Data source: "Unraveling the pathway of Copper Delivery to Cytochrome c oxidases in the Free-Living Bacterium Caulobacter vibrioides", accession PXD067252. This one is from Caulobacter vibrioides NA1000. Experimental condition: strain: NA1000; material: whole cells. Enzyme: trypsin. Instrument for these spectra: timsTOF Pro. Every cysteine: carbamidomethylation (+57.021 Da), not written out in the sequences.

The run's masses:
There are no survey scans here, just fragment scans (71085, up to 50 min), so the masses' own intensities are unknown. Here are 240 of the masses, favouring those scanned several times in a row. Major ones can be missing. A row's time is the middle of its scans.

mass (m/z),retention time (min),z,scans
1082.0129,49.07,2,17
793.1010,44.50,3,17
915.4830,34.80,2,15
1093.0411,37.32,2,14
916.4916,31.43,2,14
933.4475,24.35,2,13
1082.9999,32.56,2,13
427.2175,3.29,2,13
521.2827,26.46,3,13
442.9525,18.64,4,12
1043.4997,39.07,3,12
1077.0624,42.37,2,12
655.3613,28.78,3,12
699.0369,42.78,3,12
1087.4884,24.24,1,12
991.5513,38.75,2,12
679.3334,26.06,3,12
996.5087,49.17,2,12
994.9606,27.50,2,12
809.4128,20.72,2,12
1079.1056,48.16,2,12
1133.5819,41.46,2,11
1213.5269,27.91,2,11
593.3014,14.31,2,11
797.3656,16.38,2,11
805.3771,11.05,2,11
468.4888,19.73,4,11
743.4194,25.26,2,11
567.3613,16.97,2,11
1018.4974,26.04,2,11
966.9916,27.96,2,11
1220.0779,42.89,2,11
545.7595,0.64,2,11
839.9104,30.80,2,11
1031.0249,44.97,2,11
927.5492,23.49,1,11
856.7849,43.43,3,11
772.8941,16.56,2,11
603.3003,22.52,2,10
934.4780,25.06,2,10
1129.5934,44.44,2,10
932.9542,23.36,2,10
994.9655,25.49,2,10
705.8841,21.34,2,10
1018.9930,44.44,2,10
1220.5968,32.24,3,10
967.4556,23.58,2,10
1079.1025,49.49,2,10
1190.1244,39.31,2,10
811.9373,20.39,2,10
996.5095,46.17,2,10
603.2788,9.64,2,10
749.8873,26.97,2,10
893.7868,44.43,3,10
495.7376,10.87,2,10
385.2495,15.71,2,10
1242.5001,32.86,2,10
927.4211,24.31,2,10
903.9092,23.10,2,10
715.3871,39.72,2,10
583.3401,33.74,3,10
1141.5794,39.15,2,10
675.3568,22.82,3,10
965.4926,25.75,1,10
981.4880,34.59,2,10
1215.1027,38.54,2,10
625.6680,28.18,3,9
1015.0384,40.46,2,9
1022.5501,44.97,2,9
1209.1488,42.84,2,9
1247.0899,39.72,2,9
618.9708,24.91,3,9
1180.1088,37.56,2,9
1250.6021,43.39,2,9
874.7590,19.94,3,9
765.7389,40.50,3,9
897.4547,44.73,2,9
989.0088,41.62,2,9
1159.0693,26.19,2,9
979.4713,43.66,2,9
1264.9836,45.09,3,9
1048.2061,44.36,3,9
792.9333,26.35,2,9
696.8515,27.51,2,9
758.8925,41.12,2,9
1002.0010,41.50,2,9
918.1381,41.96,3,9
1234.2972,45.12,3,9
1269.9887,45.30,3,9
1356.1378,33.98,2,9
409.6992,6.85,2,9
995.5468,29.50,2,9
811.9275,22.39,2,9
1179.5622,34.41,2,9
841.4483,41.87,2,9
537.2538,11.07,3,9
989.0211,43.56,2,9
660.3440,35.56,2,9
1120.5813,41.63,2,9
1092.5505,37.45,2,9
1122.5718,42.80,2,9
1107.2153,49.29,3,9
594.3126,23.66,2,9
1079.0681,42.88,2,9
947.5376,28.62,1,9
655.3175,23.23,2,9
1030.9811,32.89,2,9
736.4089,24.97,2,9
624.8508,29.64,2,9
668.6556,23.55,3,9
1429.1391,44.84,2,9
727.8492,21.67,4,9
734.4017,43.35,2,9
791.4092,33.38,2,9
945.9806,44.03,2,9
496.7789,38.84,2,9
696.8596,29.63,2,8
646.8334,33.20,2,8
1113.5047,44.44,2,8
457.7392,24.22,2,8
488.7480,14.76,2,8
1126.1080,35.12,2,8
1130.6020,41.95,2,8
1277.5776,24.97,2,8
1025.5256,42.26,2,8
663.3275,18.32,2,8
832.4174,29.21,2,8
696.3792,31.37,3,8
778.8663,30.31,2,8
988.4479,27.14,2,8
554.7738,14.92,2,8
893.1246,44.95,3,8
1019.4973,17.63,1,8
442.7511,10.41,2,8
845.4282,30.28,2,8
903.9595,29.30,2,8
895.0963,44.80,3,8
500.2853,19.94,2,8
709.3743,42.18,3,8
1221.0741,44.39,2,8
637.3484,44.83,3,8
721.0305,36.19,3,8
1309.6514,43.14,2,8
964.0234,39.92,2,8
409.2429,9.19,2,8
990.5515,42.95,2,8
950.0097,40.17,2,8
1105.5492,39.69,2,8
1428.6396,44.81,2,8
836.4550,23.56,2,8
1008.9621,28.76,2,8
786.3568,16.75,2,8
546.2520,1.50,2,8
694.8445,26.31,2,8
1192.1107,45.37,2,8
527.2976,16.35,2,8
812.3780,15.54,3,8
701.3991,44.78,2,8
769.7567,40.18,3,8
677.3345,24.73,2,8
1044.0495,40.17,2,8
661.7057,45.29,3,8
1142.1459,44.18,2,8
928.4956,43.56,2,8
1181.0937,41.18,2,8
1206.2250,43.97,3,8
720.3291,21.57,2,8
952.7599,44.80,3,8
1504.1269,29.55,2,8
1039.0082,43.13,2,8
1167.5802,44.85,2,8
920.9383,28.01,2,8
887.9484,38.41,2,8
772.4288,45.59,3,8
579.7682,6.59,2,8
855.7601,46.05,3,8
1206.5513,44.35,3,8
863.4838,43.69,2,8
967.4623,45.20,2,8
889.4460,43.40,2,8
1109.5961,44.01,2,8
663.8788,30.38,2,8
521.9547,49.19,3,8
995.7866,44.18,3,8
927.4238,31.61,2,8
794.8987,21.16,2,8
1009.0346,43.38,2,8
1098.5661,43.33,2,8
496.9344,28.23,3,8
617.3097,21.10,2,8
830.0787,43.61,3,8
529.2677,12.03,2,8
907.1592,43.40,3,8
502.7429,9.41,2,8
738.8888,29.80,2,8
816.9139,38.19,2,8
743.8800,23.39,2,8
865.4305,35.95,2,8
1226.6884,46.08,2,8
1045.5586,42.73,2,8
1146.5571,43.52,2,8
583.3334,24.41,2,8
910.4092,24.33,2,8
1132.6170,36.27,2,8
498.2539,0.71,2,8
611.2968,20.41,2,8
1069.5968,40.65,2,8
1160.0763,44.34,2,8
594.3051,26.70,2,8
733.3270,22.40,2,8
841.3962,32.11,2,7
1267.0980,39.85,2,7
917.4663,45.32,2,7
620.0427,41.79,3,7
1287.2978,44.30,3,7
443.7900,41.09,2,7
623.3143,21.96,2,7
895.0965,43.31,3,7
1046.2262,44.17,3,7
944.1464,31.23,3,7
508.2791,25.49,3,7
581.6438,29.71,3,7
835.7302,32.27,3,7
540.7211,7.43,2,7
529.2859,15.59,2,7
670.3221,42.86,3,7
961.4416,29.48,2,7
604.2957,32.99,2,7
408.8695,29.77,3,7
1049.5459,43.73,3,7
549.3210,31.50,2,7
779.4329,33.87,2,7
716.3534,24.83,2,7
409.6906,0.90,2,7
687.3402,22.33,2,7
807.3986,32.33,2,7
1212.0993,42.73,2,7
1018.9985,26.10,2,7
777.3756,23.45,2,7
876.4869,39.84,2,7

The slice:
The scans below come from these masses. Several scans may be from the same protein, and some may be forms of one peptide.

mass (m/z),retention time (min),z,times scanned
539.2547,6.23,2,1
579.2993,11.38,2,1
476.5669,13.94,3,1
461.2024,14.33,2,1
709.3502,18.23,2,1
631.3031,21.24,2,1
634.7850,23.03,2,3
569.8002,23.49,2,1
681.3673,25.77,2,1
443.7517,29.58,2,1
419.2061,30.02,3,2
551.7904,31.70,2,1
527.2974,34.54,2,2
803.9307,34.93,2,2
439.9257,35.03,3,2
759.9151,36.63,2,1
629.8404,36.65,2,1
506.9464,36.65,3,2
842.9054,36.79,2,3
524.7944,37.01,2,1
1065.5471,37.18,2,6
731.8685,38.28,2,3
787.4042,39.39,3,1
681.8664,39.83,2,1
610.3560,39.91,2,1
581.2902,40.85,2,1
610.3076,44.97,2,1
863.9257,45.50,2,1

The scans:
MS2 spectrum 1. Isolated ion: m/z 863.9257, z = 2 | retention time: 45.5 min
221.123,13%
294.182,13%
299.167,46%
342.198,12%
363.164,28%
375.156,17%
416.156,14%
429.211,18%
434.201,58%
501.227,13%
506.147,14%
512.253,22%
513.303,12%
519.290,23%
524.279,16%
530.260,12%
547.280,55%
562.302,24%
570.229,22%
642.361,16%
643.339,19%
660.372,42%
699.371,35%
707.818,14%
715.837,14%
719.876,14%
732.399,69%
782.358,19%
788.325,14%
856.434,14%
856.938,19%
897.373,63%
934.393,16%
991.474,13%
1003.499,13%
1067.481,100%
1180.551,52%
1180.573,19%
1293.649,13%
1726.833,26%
Ions assigned: y9 (1067.481), y7 (897.373), b4 (434.201), b5 (547.280), b6 (660.372), b7-H2O (699.371), b3 (363.164), p (1726.833), a5 (519.290), y6 (782.358), b6-NH3 (643.339), y10 (1180.573), b6-H2O (642.361), y11 (1293.649), b5-NH3 (530.260)
Peptide candidates:
  TFNALLGIDEAEFMR | 90%

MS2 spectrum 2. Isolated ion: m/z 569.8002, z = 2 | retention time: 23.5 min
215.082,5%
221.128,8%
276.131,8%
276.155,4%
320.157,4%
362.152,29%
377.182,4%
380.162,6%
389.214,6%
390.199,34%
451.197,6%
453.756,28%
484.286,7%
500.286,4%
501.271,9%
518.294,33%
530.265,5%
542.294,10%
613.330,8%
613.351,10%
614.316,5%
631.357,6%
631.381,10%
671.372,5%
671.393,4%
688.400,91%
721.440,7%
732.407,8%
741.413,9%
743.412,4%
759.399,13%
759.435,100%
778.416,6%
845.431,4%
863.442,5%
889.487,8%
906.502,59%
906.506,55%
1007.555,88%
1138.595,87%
Ions assigned: y7 (759.435), y6 (688.400), y9 (1007.555), p (1138.595), y8 (906.502), y3 (390.199), y4 (518.294), b3-H2O (362.152), y8++ (453.756), y5 (631.381), y7-H2O (741.413), y4-NH3 (501.271), y8-NH3 (889.487), b3 (380.162), b4 (451.197), y6-NH3 (671.372), b8 (863.442), b2-H2O (215.082), internal TFAG (377.182), y2 (276.155), y4-H2O (500.286), b8-H2O (845.431)
Peptide candidates:
  MTFAGIKNEK | 99%

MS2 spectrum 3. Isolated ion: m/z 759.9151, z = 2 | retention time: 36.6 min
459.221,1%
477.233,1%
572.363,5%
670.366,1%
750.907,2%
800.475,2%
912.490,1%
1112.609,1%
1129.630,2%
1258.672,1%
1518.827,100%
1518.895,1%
Ions assigned: p (1518.827), y4 (572.363), y9 (1129.630), p-H2O++ (750.907), y6 (800.475), y7-NH3 (912.490), y5-NH3 (670.366), y9-NH3 (1112.609), y10 (1258.672), b4-H2O (459.221), b4 (477.233)
Peptide candidates:
  LFESIELDQIRR | 90%

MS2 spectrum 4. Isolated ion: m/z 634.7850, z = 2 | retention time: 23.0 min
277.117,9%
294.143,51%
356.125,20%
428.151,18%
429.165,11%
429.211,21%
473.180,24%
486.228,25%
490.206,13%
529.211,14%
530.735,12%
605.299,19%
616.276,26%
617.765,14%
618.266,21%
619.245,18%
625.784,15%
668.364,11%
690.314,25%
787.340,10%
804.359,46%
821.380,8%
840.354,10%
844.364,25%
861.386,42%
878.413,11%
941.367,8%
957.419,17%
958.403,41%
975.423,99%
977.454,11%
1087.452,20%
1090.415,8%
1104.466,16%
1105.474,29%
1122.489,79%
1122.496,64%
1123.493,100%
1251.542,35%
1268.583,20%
Ions assigned: b10 (975.423), b11 (1122.496), y2 (294.143), b8 (804.359), b9 (861.386), b10-NH3 (958.403), b11-NH3 (1105.474), b6-NH3 (616.276), b5 (486.228), b9-NH3 (844.364), b7 (690.314), b4 (429.211), y6-NH3 (619.245), b10-H2O (957.419), b11-H2O (1104.466), p-H2O++ (625.784), b8-NH3 (787.340), y8 (840.354), y2-NH3 (277.117)
Peptide candidates:
  KGNEGFGNGNFQ | 99%

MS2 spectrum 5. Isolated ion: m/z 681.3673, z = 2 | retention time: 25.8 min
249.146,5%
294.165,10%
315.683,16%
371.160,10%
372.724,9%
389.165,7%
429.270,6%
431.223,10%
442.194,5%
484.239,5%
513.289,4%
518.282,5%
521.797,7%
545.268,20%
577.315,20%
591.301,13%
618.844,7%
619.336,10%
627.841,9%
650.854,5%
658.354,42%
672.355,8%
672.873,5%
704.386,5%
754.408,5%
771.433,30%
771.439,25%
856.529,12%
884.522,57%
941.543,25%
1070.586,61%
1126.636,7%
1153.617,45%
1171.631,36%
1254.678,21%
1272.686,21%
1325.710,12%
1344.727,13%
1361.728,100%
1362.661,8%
Ions assigned: p (1361.728), b9 (1070.586), b7 (884.522), b10-H2O (1153.617), b5 (658.354), b10 (1171.631), b8 (941.543), b6 (771.439), b11-H2O (1254.678), b11 (1272.686), b4 (545.268), b10-H2O++ (577.315), y6 (591.301), a7 (856.529), b2 (294.165), b3 (431.223), b11-H2O++ (627.841), p-H2O++ (672.355), internal GETT (389.165), y7 (704.386), b6-NH3 (754.408)
Peptide candidates:
  RHHNLLIGETTA | 99%

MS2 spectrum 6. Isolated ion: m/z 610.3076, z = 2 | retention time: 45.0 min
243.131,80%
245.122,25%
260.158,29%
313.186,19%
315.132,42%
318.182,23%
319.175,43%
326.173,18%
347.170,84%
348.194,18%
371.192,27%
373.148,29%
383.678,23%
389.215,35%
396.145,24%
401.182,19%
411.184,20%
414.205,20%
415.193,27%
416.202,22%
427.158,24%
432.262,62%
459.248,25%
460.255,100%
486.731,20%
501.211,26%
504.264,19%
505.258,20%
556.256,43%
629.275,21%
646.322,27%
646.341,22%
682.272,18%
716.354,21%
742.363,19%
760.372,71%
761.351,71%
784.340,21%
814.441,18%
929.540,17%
Ions assigned: b5 (460.255), b4 (347.170), y2-NH3 (243.131), y6 (760.372), b7 (761.351), a5 (432.262), a4 (319.175), internal AGFI (389.215), y2 (260.158), internal WDA (373.148), internal IWD (415.193), y3-NH3 (371.192), internal WDAQ (501.211), y4 (459.248), internal GFI (318.182), b6 (646.341), y6-H2O (742.363)
Peptide candidates:
  AAGFIWDAQQL | 98%

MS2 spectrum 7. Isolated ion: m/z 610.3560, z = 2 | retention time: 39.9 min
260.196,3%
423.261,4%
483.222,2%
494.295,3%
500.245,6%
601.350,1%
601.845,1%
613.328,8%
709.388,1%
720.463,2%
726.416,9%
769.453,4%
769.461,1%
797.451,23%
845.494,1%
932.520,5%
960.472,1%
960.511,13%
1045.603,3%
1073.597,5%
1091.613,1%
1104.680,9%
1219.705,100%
Ions assigned: p (1219.705), b7 (797.451), b8 (960.511), b6 (726.416), y9 (1104.680), b5 (613.328), b4 (500.245), b9 (1073.597), a8 (932.520), a7 (769.453), y3 (423.261), y2 (260.196), y4 (494.295), a9 (1045.603), b4-NH3 (483.222), y6 (720.463), p-NH3++ (601.845), p-H2O++ (601.350), b6-NH3 (709.388)
Peptide candidates:
  DRIDLIAYLK | 99%

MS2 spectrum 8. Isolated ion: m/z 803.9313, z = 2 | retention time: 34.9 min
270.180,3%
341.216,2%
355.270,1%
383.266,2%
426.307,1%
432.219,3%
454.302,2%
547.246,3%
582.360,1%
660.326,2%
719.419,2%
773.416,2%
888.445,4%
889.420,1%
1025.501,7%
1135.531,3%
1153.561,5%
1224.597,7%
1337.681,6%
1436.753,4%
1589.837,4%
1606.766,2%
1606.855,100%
Ions assigned: p (1606.855), y9 (1025.501), y11 (1224.597), y12 (1337.681), y10 (1153.561), y13 (1436.753), y8 (888.445), y4 (432.219), b3 (270.180), y5 (547.246), y6 (660.326), y7 (773.416), b5 (454.302), b7 (719.419), b4 (383.266), b6 (582.360), a5 (426.307), a4 (355.270)
Peptide candidates:
  GIVIAQHDLLDEAGR | 99%

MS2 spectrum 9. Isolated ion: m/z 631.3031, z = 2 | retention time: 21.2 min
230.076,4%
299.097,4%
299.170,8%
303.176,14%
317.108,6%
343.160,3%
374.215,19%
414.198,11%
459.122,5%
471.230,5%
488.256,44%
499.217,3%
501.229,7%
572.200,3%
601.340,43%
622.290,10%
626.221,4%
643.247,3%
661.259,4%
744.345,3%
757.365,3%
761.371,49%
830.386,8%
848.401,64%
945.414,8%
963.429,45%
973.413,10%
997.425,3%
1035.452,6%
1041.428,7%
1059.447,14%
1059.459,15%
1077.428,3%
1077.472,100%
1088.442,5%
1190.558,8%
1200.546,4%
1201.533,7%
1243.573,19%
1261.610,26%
Ions assigned: y10 (1077.472), y8 (848.401), y7 (761.371), y9 (963.429), y5 (488.256), y6 (601.340), y4 (374.215), y10-H2O (1059.459), y3 (303.176), b4 (414.198), p-H2O++ (622.290), b3 (299.170), y11 (1190.558), y8-H2O (830.386), y9-H2O (945.414), b5 (501.229), internal NDS (317.108), y5-NH3 (471.230), internal ND (230.076), b6 (661.259), internal NDS-H2O (299.097), y7-NH3 (744.345), b6-H2O (643.247), internal IND (343.160)
Peptide candidates:
  AINDSCLNAGAR | 99%

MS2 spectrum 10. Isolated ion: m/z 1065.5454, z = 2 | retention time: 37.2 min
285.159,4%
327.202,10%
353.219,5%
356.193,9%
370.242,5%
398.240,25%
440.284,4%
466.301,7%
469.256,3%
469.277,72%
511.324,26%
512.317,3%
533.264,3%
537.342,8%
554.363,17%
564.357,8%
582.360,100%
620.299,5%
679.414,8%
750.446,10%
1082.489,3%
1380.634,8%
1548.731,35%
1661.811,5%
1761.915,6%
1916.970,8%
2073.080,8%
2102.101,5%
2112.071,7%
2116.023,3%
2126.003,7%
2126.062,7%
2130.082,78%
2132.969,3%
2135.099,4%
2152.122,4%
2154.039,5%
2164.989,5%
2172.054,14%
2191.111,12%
Ions assigned: b7 (582.360), p (2130.082), b6 (469.277), y15 (1548.731), b5 (398.240), a7 (554.363), b9 (750.446), b4 (327.202), y13 (1380.634), b8 (679.414), y19 (1916.970), y16 (1661.811), a5 (370.242), y6 (620.299), internal AALP (353.219), y5 (533.264)
Peptide candidates:
  AAALAALPAPYNTGDLSNGQSK | 90%

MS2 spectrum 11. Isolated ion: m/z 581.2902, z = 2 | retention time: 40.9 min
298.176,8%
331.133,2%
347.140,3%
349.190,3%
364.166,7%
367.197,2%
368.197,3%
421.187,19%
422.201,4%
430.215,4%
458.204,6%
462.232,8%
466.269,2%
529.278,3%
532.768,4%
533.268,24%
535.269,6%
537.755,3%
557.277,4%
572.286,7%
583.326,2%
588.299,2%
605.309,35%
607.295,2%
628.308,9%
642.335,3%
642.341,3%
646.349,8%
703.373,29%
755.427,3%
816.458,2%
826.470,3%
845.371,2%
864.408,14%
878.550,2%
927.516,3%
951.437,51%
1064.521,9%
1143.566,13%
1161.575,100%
Ions assigned: p (1161.575), y9 (951.437), y6 (605.309), y4 (421.187), y8 (864.408), b6 (628.308), y10 (1064.521), b3 (298.176), p-H2O++ (572.286), y3 (364.166), b4 (458.204), b5 (557.277), y10++ (532.768), a4 (430.215), a5 (529.278), y3-NH3 (347.140)
Peptide candidates:
  PLSCVALGCGK | 99%

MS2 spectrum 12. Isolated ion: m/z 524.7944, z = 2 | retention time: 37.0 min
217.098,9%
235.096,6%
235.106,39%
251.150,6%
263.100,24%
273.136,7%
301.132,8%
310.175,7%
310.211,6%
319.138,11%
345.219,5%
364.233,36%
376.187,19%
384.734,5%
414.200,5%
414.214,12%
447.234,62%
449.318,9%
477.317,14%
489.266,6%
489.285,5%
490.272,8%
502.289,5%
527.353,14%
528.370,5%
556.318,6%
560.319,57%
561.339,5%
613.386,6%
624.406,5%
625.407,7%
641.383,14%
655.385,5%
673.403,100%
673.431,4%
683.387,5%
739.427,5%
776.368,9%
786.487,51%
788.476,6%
Ions assigned: y5 (673.403), y3 (447.234), y4 (560.319), y6 (786.487), a2 (235.106), internal ILH (364.233), b2 (263.100), b3 (376.187), internal IILH (477.317), internal LHY (414.214), internal HY (301.132), internal HY-CO (273.136), y2 (310.175), internal LH (251.150), b4 (489.266)
Peptide candidates:
  DFIILHYK | 99%

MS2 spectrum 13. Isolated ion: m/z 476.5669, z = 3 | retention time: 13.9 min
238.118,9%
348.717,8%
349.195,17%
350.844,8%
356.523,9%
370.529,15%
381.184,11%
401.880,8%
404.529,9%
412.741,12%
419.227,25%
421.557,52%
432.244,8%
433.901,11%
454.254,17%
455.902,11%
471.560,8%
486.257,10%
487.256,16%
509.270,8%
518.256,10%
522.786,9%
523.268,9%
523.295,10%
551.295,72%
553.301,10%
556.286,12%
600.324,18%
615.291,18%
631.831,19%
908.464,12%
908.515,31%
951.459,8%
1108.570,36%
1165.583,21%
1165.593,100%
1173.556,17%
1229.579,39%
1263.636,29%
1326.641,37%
Ions assigned: y10-CH4SO (1165.593), y10 (1229.579), y11 (1326.641), y9-CH4SO (1108.570), y10++ (615.291), y8-CH4SO++ (486.257), y8++ (518.256), b3-H2O (238.118)
Peptide candidates:
  TPGHM[Oxidation]EAIRPM[Oxidation]R | 90%

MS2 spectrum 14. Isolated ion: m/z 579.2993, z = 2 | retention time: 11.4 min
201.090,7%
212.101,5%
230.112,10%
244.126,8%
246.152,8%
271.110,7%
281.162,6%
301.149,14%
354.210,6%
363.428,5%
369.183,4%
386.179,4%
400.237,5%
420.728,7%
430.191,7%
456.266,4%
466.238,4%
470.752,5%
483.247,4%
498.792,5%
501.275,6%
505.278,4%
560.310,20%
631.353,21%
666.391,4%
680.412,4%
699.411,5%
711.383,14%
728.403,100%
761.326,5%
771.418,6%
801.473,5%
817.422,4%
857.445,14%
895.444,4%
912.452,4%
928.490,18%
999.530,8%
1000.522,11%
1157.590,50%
Ions assigned: none
Peptide candidates: unidentified

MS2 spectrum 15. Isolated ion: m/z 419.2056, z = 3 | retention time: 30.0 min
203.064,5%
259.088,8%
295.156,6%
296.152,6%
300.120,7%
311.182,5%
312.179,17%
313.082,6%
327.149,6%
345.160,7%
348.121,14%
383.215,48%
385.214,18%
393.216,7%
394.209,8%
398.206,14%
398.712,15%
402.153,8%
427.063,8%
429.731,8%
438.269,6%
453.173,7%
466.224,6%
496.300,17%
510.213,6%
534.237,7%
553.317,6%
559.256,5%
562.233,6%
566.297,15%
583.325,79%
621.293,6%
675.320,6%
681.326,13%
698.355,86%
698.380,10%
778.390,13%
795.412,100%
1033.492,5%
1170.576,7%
Ions assigned: y7 (795.412), y6 (698.355), y5 (583.325), y3 (383.215), y4 (496.300), y2 (312.179), y5-NH3 (566.297), b3 (348.121), y7++ (398.206), y7-NH3 (778.390), y6-NH3 (681.326), internal PDS (300.120), y2-NH3 (295.156), internal PDSLAH (621.293), internal DS (203.064)
Peptide candidates:
  TMDIPDSLAHR | 99%

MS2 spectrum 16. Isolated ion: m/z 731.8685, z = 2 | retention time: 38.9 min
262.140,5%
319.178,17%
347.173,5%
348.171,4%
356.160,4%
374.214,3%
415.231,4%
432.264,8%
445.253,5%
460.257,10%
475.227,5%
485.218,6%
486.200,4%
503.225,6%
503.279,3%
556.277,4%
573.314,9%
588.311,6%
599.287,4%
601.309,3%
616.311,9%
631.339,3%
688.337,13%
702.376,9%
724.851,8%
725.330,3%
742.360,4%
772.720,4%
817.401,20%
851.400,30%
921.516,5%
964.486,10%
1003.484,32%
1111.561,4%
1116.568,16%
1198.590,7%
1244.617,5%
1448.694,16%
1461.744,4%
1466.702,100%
Relative to scan 6, the neutral mass is about 243.12 Da heavier. Shared peaks include scan 6's b4 and b5. Moved by the same mass: that scan's y2 to 503.279 (y4 here), y4 to 702.376 (y6 here), y6 to 1003.484 (y8 here).
Ions assigned: y8 (1003.484), y7 (817.401), a4 (319.178), y9 (1116.568), b5 (460.257), y6 (702.376), a5 (432.264), y2 (262.140), b4 (347.173), y4 (503.279), y5 (631.339)
Peptide candidates:
  AAGFIWDAQQLDK | 99%

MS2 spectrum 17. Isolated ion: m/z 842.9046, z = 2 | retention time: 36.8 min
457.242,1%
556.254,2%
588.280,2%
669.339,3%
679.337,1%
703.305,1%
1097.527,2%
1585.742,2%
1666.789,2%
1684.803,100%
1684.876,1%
Ions assigned: p (1684.803), y5 (669.339), y14 (1585.742), y4 (556.254), b6 (588.280), y9 (1097.527), b7 (703.305), b5 (457.242)
Peptide candidates:
  VGGDKMDEAIISYMR | 90%

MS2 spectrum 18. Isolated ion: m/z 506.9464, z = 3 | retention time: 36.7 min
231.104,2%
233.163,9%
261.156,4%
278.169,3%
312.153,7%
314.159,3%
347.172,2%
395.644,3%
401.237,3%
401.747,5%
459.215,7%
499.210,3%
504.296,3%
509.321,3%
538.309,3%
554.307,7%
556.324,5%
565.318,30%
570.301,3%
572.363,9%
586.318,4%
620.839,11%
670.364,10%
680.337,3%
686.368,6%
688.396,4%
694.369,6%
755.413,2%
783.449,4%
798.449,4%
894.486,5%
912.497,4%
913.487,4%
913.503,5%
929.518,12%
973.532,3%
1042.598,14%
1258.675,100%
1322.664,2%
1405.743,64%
Ions assigned: y10 (1258.675), y11 (1405.743), y9++ (565.318), y8 (1042.598), y7 (929.518), y10-H2O++ (620.839), y5-NH3 (670.364), y4 (572.363), a2 (233.163), y11-H2O++ (694.369), y7-NH3 13C (913.503), y6-NH3 (783.449), y7-NH3 (912.497), b2 (261.156), y4-NH3++ (278.169)
Peptide candidates:
  LFESIELDQIRR | 99%

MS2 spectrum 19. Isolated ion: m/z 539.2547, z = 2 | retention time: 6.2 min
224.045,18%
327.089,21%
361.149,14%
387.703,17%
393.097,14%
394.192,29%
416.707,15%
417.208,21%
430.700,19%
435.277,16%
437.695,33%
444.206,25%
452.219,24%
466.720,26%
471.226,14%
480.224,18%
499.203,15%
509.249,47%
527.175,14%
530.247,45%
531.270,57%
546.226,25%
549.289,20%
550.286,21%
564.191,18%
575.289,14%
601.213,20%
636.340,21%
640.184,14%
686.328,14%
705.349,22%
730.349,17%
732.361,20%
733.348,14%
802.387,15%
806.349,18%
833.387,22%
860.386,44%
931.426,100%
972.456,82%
Ions assigned: none
Peptide candidates: none found

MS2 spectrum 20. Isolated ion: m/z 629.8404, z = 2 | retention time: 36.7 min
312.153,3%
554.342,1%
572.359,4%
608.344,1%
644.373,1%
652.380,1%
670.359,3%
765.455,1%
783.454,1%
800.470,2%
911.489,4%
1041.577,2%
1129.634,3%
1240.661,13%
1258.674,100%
Compared with scan 3, this peptide measures about 260.15 Da lighter. Recurring here: scan 3's y4, y6 and y9.
Ions assigned: p (1258.674), y4 (572.359), y7-H2O (911.489), y9 (1129.634), y5-NH3 (670.359), b3-H2O (312.153), y6 (800.470), y6-NH3 (783.454)
Peptide candidates:
  ESIELDQIRR | 90%

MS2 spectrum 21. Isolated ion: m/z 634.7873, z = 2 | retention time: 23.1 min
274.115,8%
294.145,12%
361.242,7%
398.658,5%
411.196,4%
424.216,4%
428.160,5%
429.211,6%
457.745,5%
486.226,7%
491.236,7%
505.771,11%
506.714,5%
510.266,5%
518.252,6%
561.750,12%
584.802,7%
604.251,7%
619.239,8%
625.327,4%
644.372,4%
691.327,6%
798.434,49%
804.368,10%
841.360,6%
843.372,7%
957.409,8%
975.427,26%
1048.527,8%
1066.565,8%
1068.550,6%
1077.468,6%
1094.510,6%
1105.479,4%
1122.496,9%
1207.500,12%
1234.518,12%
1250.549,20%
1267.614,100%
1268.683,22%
Same precursor as scan 4 and at about the same time. The peaks in common include that scan's b4, b5, b8, b10, b11 and y2.
Ions assigned: b10 (975.427), y2 (294.145), b11++ (561.750), b8 (804.368), b11 (1122.496), b10-H2O (957.409), y6-NH3 (619.239), b9-H2O (843.372), b5 (486.226), b4 (429.211), b4-H2O (411.196), b11-NH3 (1105.479)
Peptide candidates:
  KGNEGFGNGNFQ | 85%
  anything else | 15%

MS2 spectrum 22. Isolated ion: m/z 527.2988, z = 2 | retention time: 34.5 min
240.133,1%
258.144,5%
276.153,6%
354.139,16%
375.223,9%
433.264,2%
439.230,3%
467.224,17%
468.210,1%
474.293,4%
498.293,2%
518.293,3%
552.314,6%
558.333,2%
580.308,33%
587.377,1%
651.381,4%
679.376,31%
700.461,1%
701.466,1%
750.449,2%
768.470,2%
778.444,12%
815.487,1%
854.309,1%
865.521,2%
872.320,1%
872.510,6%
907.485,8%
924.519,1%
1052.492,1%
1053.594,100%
Ions assigned: none
Peptide candidates: no reliable match

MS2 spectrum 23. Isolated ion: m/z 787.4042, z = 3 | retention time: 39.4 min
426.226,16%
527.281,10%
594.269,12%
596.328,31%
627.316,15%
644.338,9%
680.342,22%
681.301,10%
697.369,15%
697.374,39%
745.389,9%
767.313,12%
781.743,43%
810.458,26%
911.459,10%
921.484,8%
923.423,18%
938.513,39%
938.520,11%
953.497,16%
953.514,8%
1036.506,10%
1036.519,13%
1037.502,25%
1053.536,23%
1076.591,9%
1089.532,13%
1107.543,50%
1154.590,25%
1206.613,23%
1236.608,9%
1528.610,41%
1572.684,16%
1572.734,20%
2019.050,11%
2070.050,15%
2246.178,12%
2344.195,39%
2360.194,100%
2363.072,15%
Ions assigned: p (2360.194), b10 (1107.543), p-NH3+++ (781.743), y6 (697.374), y5 (596.328), y7 (810.458), y10 (1154.590), b11 (1206.613), y9 (1053.536), y6-NH3 (680.342), b8 (923.423), y3 (426.226), b19++ (1036.519), b10-H2O (1089.532), b5 (594.269), y20 (2246.178), y18 (2019.050), y8 (938.520), b9 (1036.506), y9++ (527.281), b6 (681.301), b17++ (911.459), y8-NH3 (921.484)
Peptide candidates:
  NNLDHSLELAVTDQLTGLHNR | 99%

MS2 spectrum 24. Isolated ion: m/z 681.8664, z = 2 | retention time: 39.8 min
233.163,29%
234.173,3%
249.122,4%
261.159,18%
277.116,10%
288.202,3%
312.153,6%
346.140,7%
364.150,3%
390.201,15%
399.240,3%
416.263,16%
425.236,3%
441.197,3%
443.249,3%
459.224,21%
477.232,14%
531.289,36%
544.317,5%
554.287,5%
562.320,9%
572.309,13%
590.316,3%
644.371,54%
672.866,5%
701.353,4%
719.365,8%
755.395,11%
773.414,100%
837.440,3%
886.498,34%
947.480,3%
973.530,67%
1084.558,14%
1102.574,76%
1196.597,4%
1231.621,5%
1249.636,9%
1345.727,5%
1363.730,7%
Relative to scan 3, this peptide measures about 156.10 Da lighter. Recurring here: that scan's b4. Moved by the same mass: that scan's y4 to 416.263 (y3 here), y6 to 644.371 (y5 here), y9 to 973.530 (y8 here), y10 to 1102.574 (y9 here).
Ions assigned: y6 (773.414), y9 (1102.574), y8 (973.530), y5 (644.371), y4 (531.289), y7 (886.498), a2 (233.163), b4-H2O (459.224), b2 (261.159), y3 (416.263), b3 (390.201), y9-H2O (1084.558), b4 (477.232), b5-H2O (572.309), y6-H2O (755.395), internal FE (277.116), y10 (1249.636), a5 (562.320), b6 (719.365), internal FES-H2O (346.140), p-H2O++ (672.866), y10-H2O (1231.621), b6-H2O (701.353), internal FE-CO (249.122), internal FES (364.150), internal SIEL (443.249), b5 (590.316), y2 (288.202), b8 (947.480), y3-NH3 (399.240)
Peptide candidates:
  LFESIELDQIR | 99%

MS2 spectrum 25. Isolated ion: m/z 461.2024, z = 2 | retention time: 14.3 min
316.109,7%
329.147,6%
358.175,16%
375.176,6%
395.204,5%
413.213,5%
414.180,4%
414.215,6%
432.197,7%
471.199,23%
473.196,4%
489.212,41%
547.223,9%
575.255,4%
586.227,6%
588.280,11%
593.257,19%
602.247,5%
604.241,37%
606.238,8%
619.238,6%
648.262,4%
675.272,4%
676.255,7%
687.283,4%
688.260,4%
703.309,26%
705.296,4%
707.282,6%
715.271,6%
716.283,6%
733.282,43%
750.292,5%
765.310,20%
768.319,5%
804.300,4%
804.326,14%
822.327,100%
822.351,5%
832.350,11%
Relative to scan 17, the neutral mass is about 763.40 Da lighter. The peaks in common include scan 17's b6 and b7. Moved by the same mass: scan 17's y14 to 822.327 (y8 here).
Ions assigned: y8 (822.327), b7 (703.309), y7 (765.310), y5 (593.257), internal GGDK (358.175), y8-H2O (804.326), b6 (588.280), b8 (832.350), y3-H2O (316.109), b4 (329.147), y5-H2O (575.255)
Peptide candidates:
  VGGDKMDEA | 99%

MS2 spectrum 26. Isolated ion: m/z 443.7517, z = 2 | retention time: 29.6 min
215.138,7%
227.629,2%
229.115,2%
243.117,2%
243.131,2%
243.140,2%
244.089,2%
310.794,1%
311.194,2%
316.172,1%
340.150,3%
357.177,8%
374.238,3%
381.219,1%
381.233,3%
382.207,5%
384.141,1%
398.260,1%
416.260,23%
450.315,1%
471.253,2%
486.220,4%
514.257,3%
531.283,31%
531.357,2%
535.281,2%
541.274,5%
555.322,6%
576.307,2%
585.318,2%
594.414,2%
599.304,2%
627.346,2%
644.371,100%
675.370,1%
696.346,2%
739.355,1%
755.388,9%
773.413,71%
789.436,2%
Compared with scan 24, this peptide measures about 476.23 Da lighter. Shared peaks include that scan's y3, y4, y5 and y6. Moved by the same mass: that scan's b6 to 243.131 (b2 here), b8 to 471.253 (b4 here).
Ions assigned: y5 (644.371), y6 (773.413), y4 (531.283), y3 (416.260), internal LDQ (357.177), a2 (215.138), internal ELDQ (486.220), y4-NH3 (514.257), y5-NH3 (627.346), b5 (599.304), b2 (243.131), b4 (471.253)
Peptide candidates:
  IELDQIR | 99%

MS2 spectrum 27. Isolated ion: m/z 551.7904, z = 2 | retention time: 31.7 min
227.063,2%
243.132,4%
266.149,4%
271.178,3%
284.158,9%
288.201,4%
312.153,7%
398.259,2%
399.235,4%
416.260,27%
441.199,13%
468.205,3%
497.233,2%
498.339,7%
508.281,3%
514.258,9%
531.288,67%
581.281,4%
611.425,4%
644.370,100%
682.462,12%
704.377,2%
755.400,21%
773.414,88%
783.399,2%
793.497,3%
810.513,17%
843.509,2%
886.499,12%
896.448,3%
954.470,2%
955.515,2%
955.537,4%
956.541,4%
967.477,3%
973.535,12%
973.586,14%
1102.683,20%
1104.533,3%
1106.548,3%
Relative to scan 20, this peptide measures about 156.10 Da lighter. Shifted by that mass: scan 20's y4 to 416.260 (y3 here), y6 to 644.370 (y5 here), y9 to 973.535 (y8 here).
Ions assigned: y5 (644.370), y6 (773.414), y4 (531.288), y3 (416.260), y6-H2O (755.400), b4-H2O (441.199), y8 (973.535), y7 (886.499), y4-NH3 (514.258), b3-H2O (312.153), y3-NH3 (399.235), internal IE (243.132), y4++ (266.149), y2 (288.201), y2-NH3 (271.178), y8-H2O (955.515)
Peptide candidates:
  ESIELDQIR | 99%

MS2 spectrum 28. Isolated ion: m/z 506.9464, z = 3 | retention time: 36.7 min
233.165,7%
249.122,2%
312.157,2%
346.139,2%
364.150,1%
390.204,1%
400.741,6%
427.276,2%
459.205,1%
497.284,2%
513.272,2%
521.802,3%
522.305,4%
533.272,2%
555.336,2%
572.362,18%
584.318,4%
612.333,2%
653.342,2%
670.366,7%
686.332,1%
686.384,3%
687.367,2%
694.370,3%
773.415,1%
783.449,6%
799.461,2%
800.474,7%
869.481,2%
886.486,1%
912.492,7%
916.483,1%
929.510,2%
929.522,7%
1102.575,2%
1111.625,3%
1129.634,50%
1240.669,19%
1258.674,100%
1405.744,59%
The same precursor as scan 18 and at about the same time. Shared peaks include that scan's y4, y7, y10 and y11.
Ions assigned: y10 (1258.674), y11 (1405.744), y9 (1129.634), y10-H2O (1240.669), y4 (572.362), y6 (800.474), y5-NH3 (670.366), y7 (929.522), a2 (233.165), y7-NH3 (912.492), y6++ (400.741), y6-NH3 (783.449), y8++ 13C (522.305), y8++ (521.802), y11-H2O++ (694.370), y9-H2O (1111.625), y4-NH3 (555.336), internal FES-H2O (346.139), y3-NH3 (427.276), internal FES (364.150), internal ESIE (459.205), b3 (390.204)
Peptide candidates:
  LFESIELDQIRR | 99%

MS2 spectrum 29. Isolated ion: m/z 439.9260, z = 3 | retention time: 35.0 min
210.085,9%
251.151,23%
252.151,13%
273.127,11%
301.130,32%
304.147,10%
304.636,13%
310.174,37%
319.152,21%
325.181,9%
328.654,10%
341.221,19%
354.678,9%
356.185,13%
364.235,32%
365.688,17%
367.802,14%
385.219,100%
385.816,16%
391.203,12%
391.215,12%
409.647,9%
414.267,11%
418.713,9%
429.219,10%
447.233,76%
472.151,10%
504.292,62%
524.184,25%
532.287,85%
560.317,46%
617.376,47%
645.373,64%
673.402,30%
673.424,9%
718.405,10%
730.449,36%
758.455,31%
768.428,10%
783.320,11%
Compared with scan 12, the neutral mass is about 269.18 Da heavier. Recurring here: scan 12's y2, y3, y4 and y5. Moved by the same mass: that scan's b2 to 532.287 (b4 here), b3 to 645.373 (b5 here), b4 to 758.455 (b6 here).
Ions assigned: b3 (385.219), b4 (532.287), y3 (447.233), b5 (645.373), a4 (504.292), a5 (617.376), y4 (560.317), y2 (310.174), internal HY (301.130), internal ILH (364.235), b6 (758.455), y5 (673.402), internal LH (251.151)
Peptide candidates:
  IRDFIILHYK | 99%

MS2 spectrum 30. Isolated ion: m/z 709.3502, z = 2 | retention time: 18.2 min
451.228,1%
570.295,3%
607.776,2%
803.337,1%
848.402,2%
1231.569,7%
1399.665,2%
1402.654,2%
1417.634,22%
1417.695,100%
Ions assigned: p (1417.695), b5 (570.295), y8 (848.402)
Peptide candidates:
  RAINDSCLNAGAR | 60%
  anything else | 40%

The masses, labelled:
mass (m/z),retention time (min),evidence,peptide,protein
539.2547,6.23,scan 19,no label,-
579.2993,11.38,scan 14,no label,-
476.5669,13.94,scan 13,TPGHM[Oxidation]EAIRPM[Oxidation]R,mreB
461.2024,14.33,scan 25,VGGDKMDEA,mreB
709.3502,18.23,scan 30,RAINDSCLNAGAR (uncertain),"mreB, if the peptide is right"
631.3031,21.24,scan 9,AINDSCLNAGAR,mreB
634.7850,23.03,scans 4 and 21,KGNEGFGNGNFQ,4-hydroxyphenylpyruvate dioxygenase (A0A0H3CB33)
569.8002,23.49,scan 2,MTFAGIKNEK,Cytochrome c (A0A0H3C7Q4)
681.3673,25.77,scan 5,RHHNLLIGETTA,mreB
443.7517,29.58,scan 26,IELDQIR,4-hydroxyphenylpyruvate dioxygenase (A0A0H3CB33)
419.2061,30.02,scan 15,TMDIPDSLAHR,Tryptophan halogenase (A0A0H3C8I7)
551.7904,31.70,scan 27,ESIELDQIR,4-hydroxyphenylpyruvate dioxygenase (A0A0H3CB33)
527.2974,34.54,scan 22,no label,-
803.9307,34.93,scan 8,GIVIAQHDLLDEAGR,Hot dog superfamily protein (A0A0H3C5E6)
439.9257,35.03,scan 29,IRDFIILHYK,Tryptophan halogenase (A0A0H3C8I7)
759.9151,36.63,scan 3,LFESIELDQIRR,4-hydroxyphenylpyruvate dioxygenase (A0A0H3CB33)
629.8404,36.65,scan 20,ESIELDQIRR,4-hydroxyphenylpyruvate dioxygenase (A0A0H3CB33)
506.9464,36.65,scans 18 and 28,LFESIELDQIRR,4-hydroxyphenylpyruvate dioxygenase (A0A0H3CB33)
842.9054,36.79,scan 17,VGGDKMDEAIISYMR,mreB
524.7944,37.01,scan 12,DFIILHYK,Tryptophan halogenase (A0A0H3C8I7)
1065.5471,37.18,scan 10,AAALAALPAPYNTGDLSNGQSK,Cytochrome c (A0A0H3C7Q4)
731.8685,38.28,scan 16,AAGFIWDAQQLDK,Cytochrome c (A0A0H3C7Q4)
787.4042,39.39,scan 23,NNLDHSLELAVTDQLTGLHNR,pleD
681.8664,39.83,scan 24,LFESIELDQIR,4-hydroxyphenylpyruvate dioxygenase (A0A0H3CB33)
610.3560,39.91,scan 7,DRIDLIAYLK,Cytochrome c (A0A0H3C7Q4)
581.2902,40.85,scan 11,PLSCVALGCGK,mreB
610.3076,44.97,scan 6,AAGFIWDAQQL,Cytochrome c (A0A0H3C7Q4)
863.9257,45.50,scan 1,TFNALLGIDEAEFMR,Tryptophan halogenase (A0A0H3C8I7)

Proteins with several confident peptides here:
- Scans 1, 12, 15 and 29: 4 peptides of Tryptophan halogenase (CCNA_01054, A0A0H3C8I7). These scans cover residues 58-72, 379-388 and 403-413 of its 499 residues.
- Scans 2, 6, 7, 10 and 16: 5 peptides of Cytochrome c (CCNA_01268, A0A0H3C7Q4). These scans cover residues 48-69, 113-125 and 139-158 of its 168 residues.
- Scans 3, 4, 18, 20, 21, 24, 26, 27 and 28: 6 peptides of 4-hydroxyphenylpyruvate dioxygenase (CCNA_02616, A0A0H3CB33). These scans cover residues 326-337 and 339-350 of its 357 residues.
- Scans 5, 9, 11, 13, 17 and 25: 6 peptides of Cell shape-determining protein MreB (mreB, A0A0H3C7V4). These scans cover residues 64-75, 122-133, 186-212 and 320-330 of its 347 residues. Scan 30 may belong here too.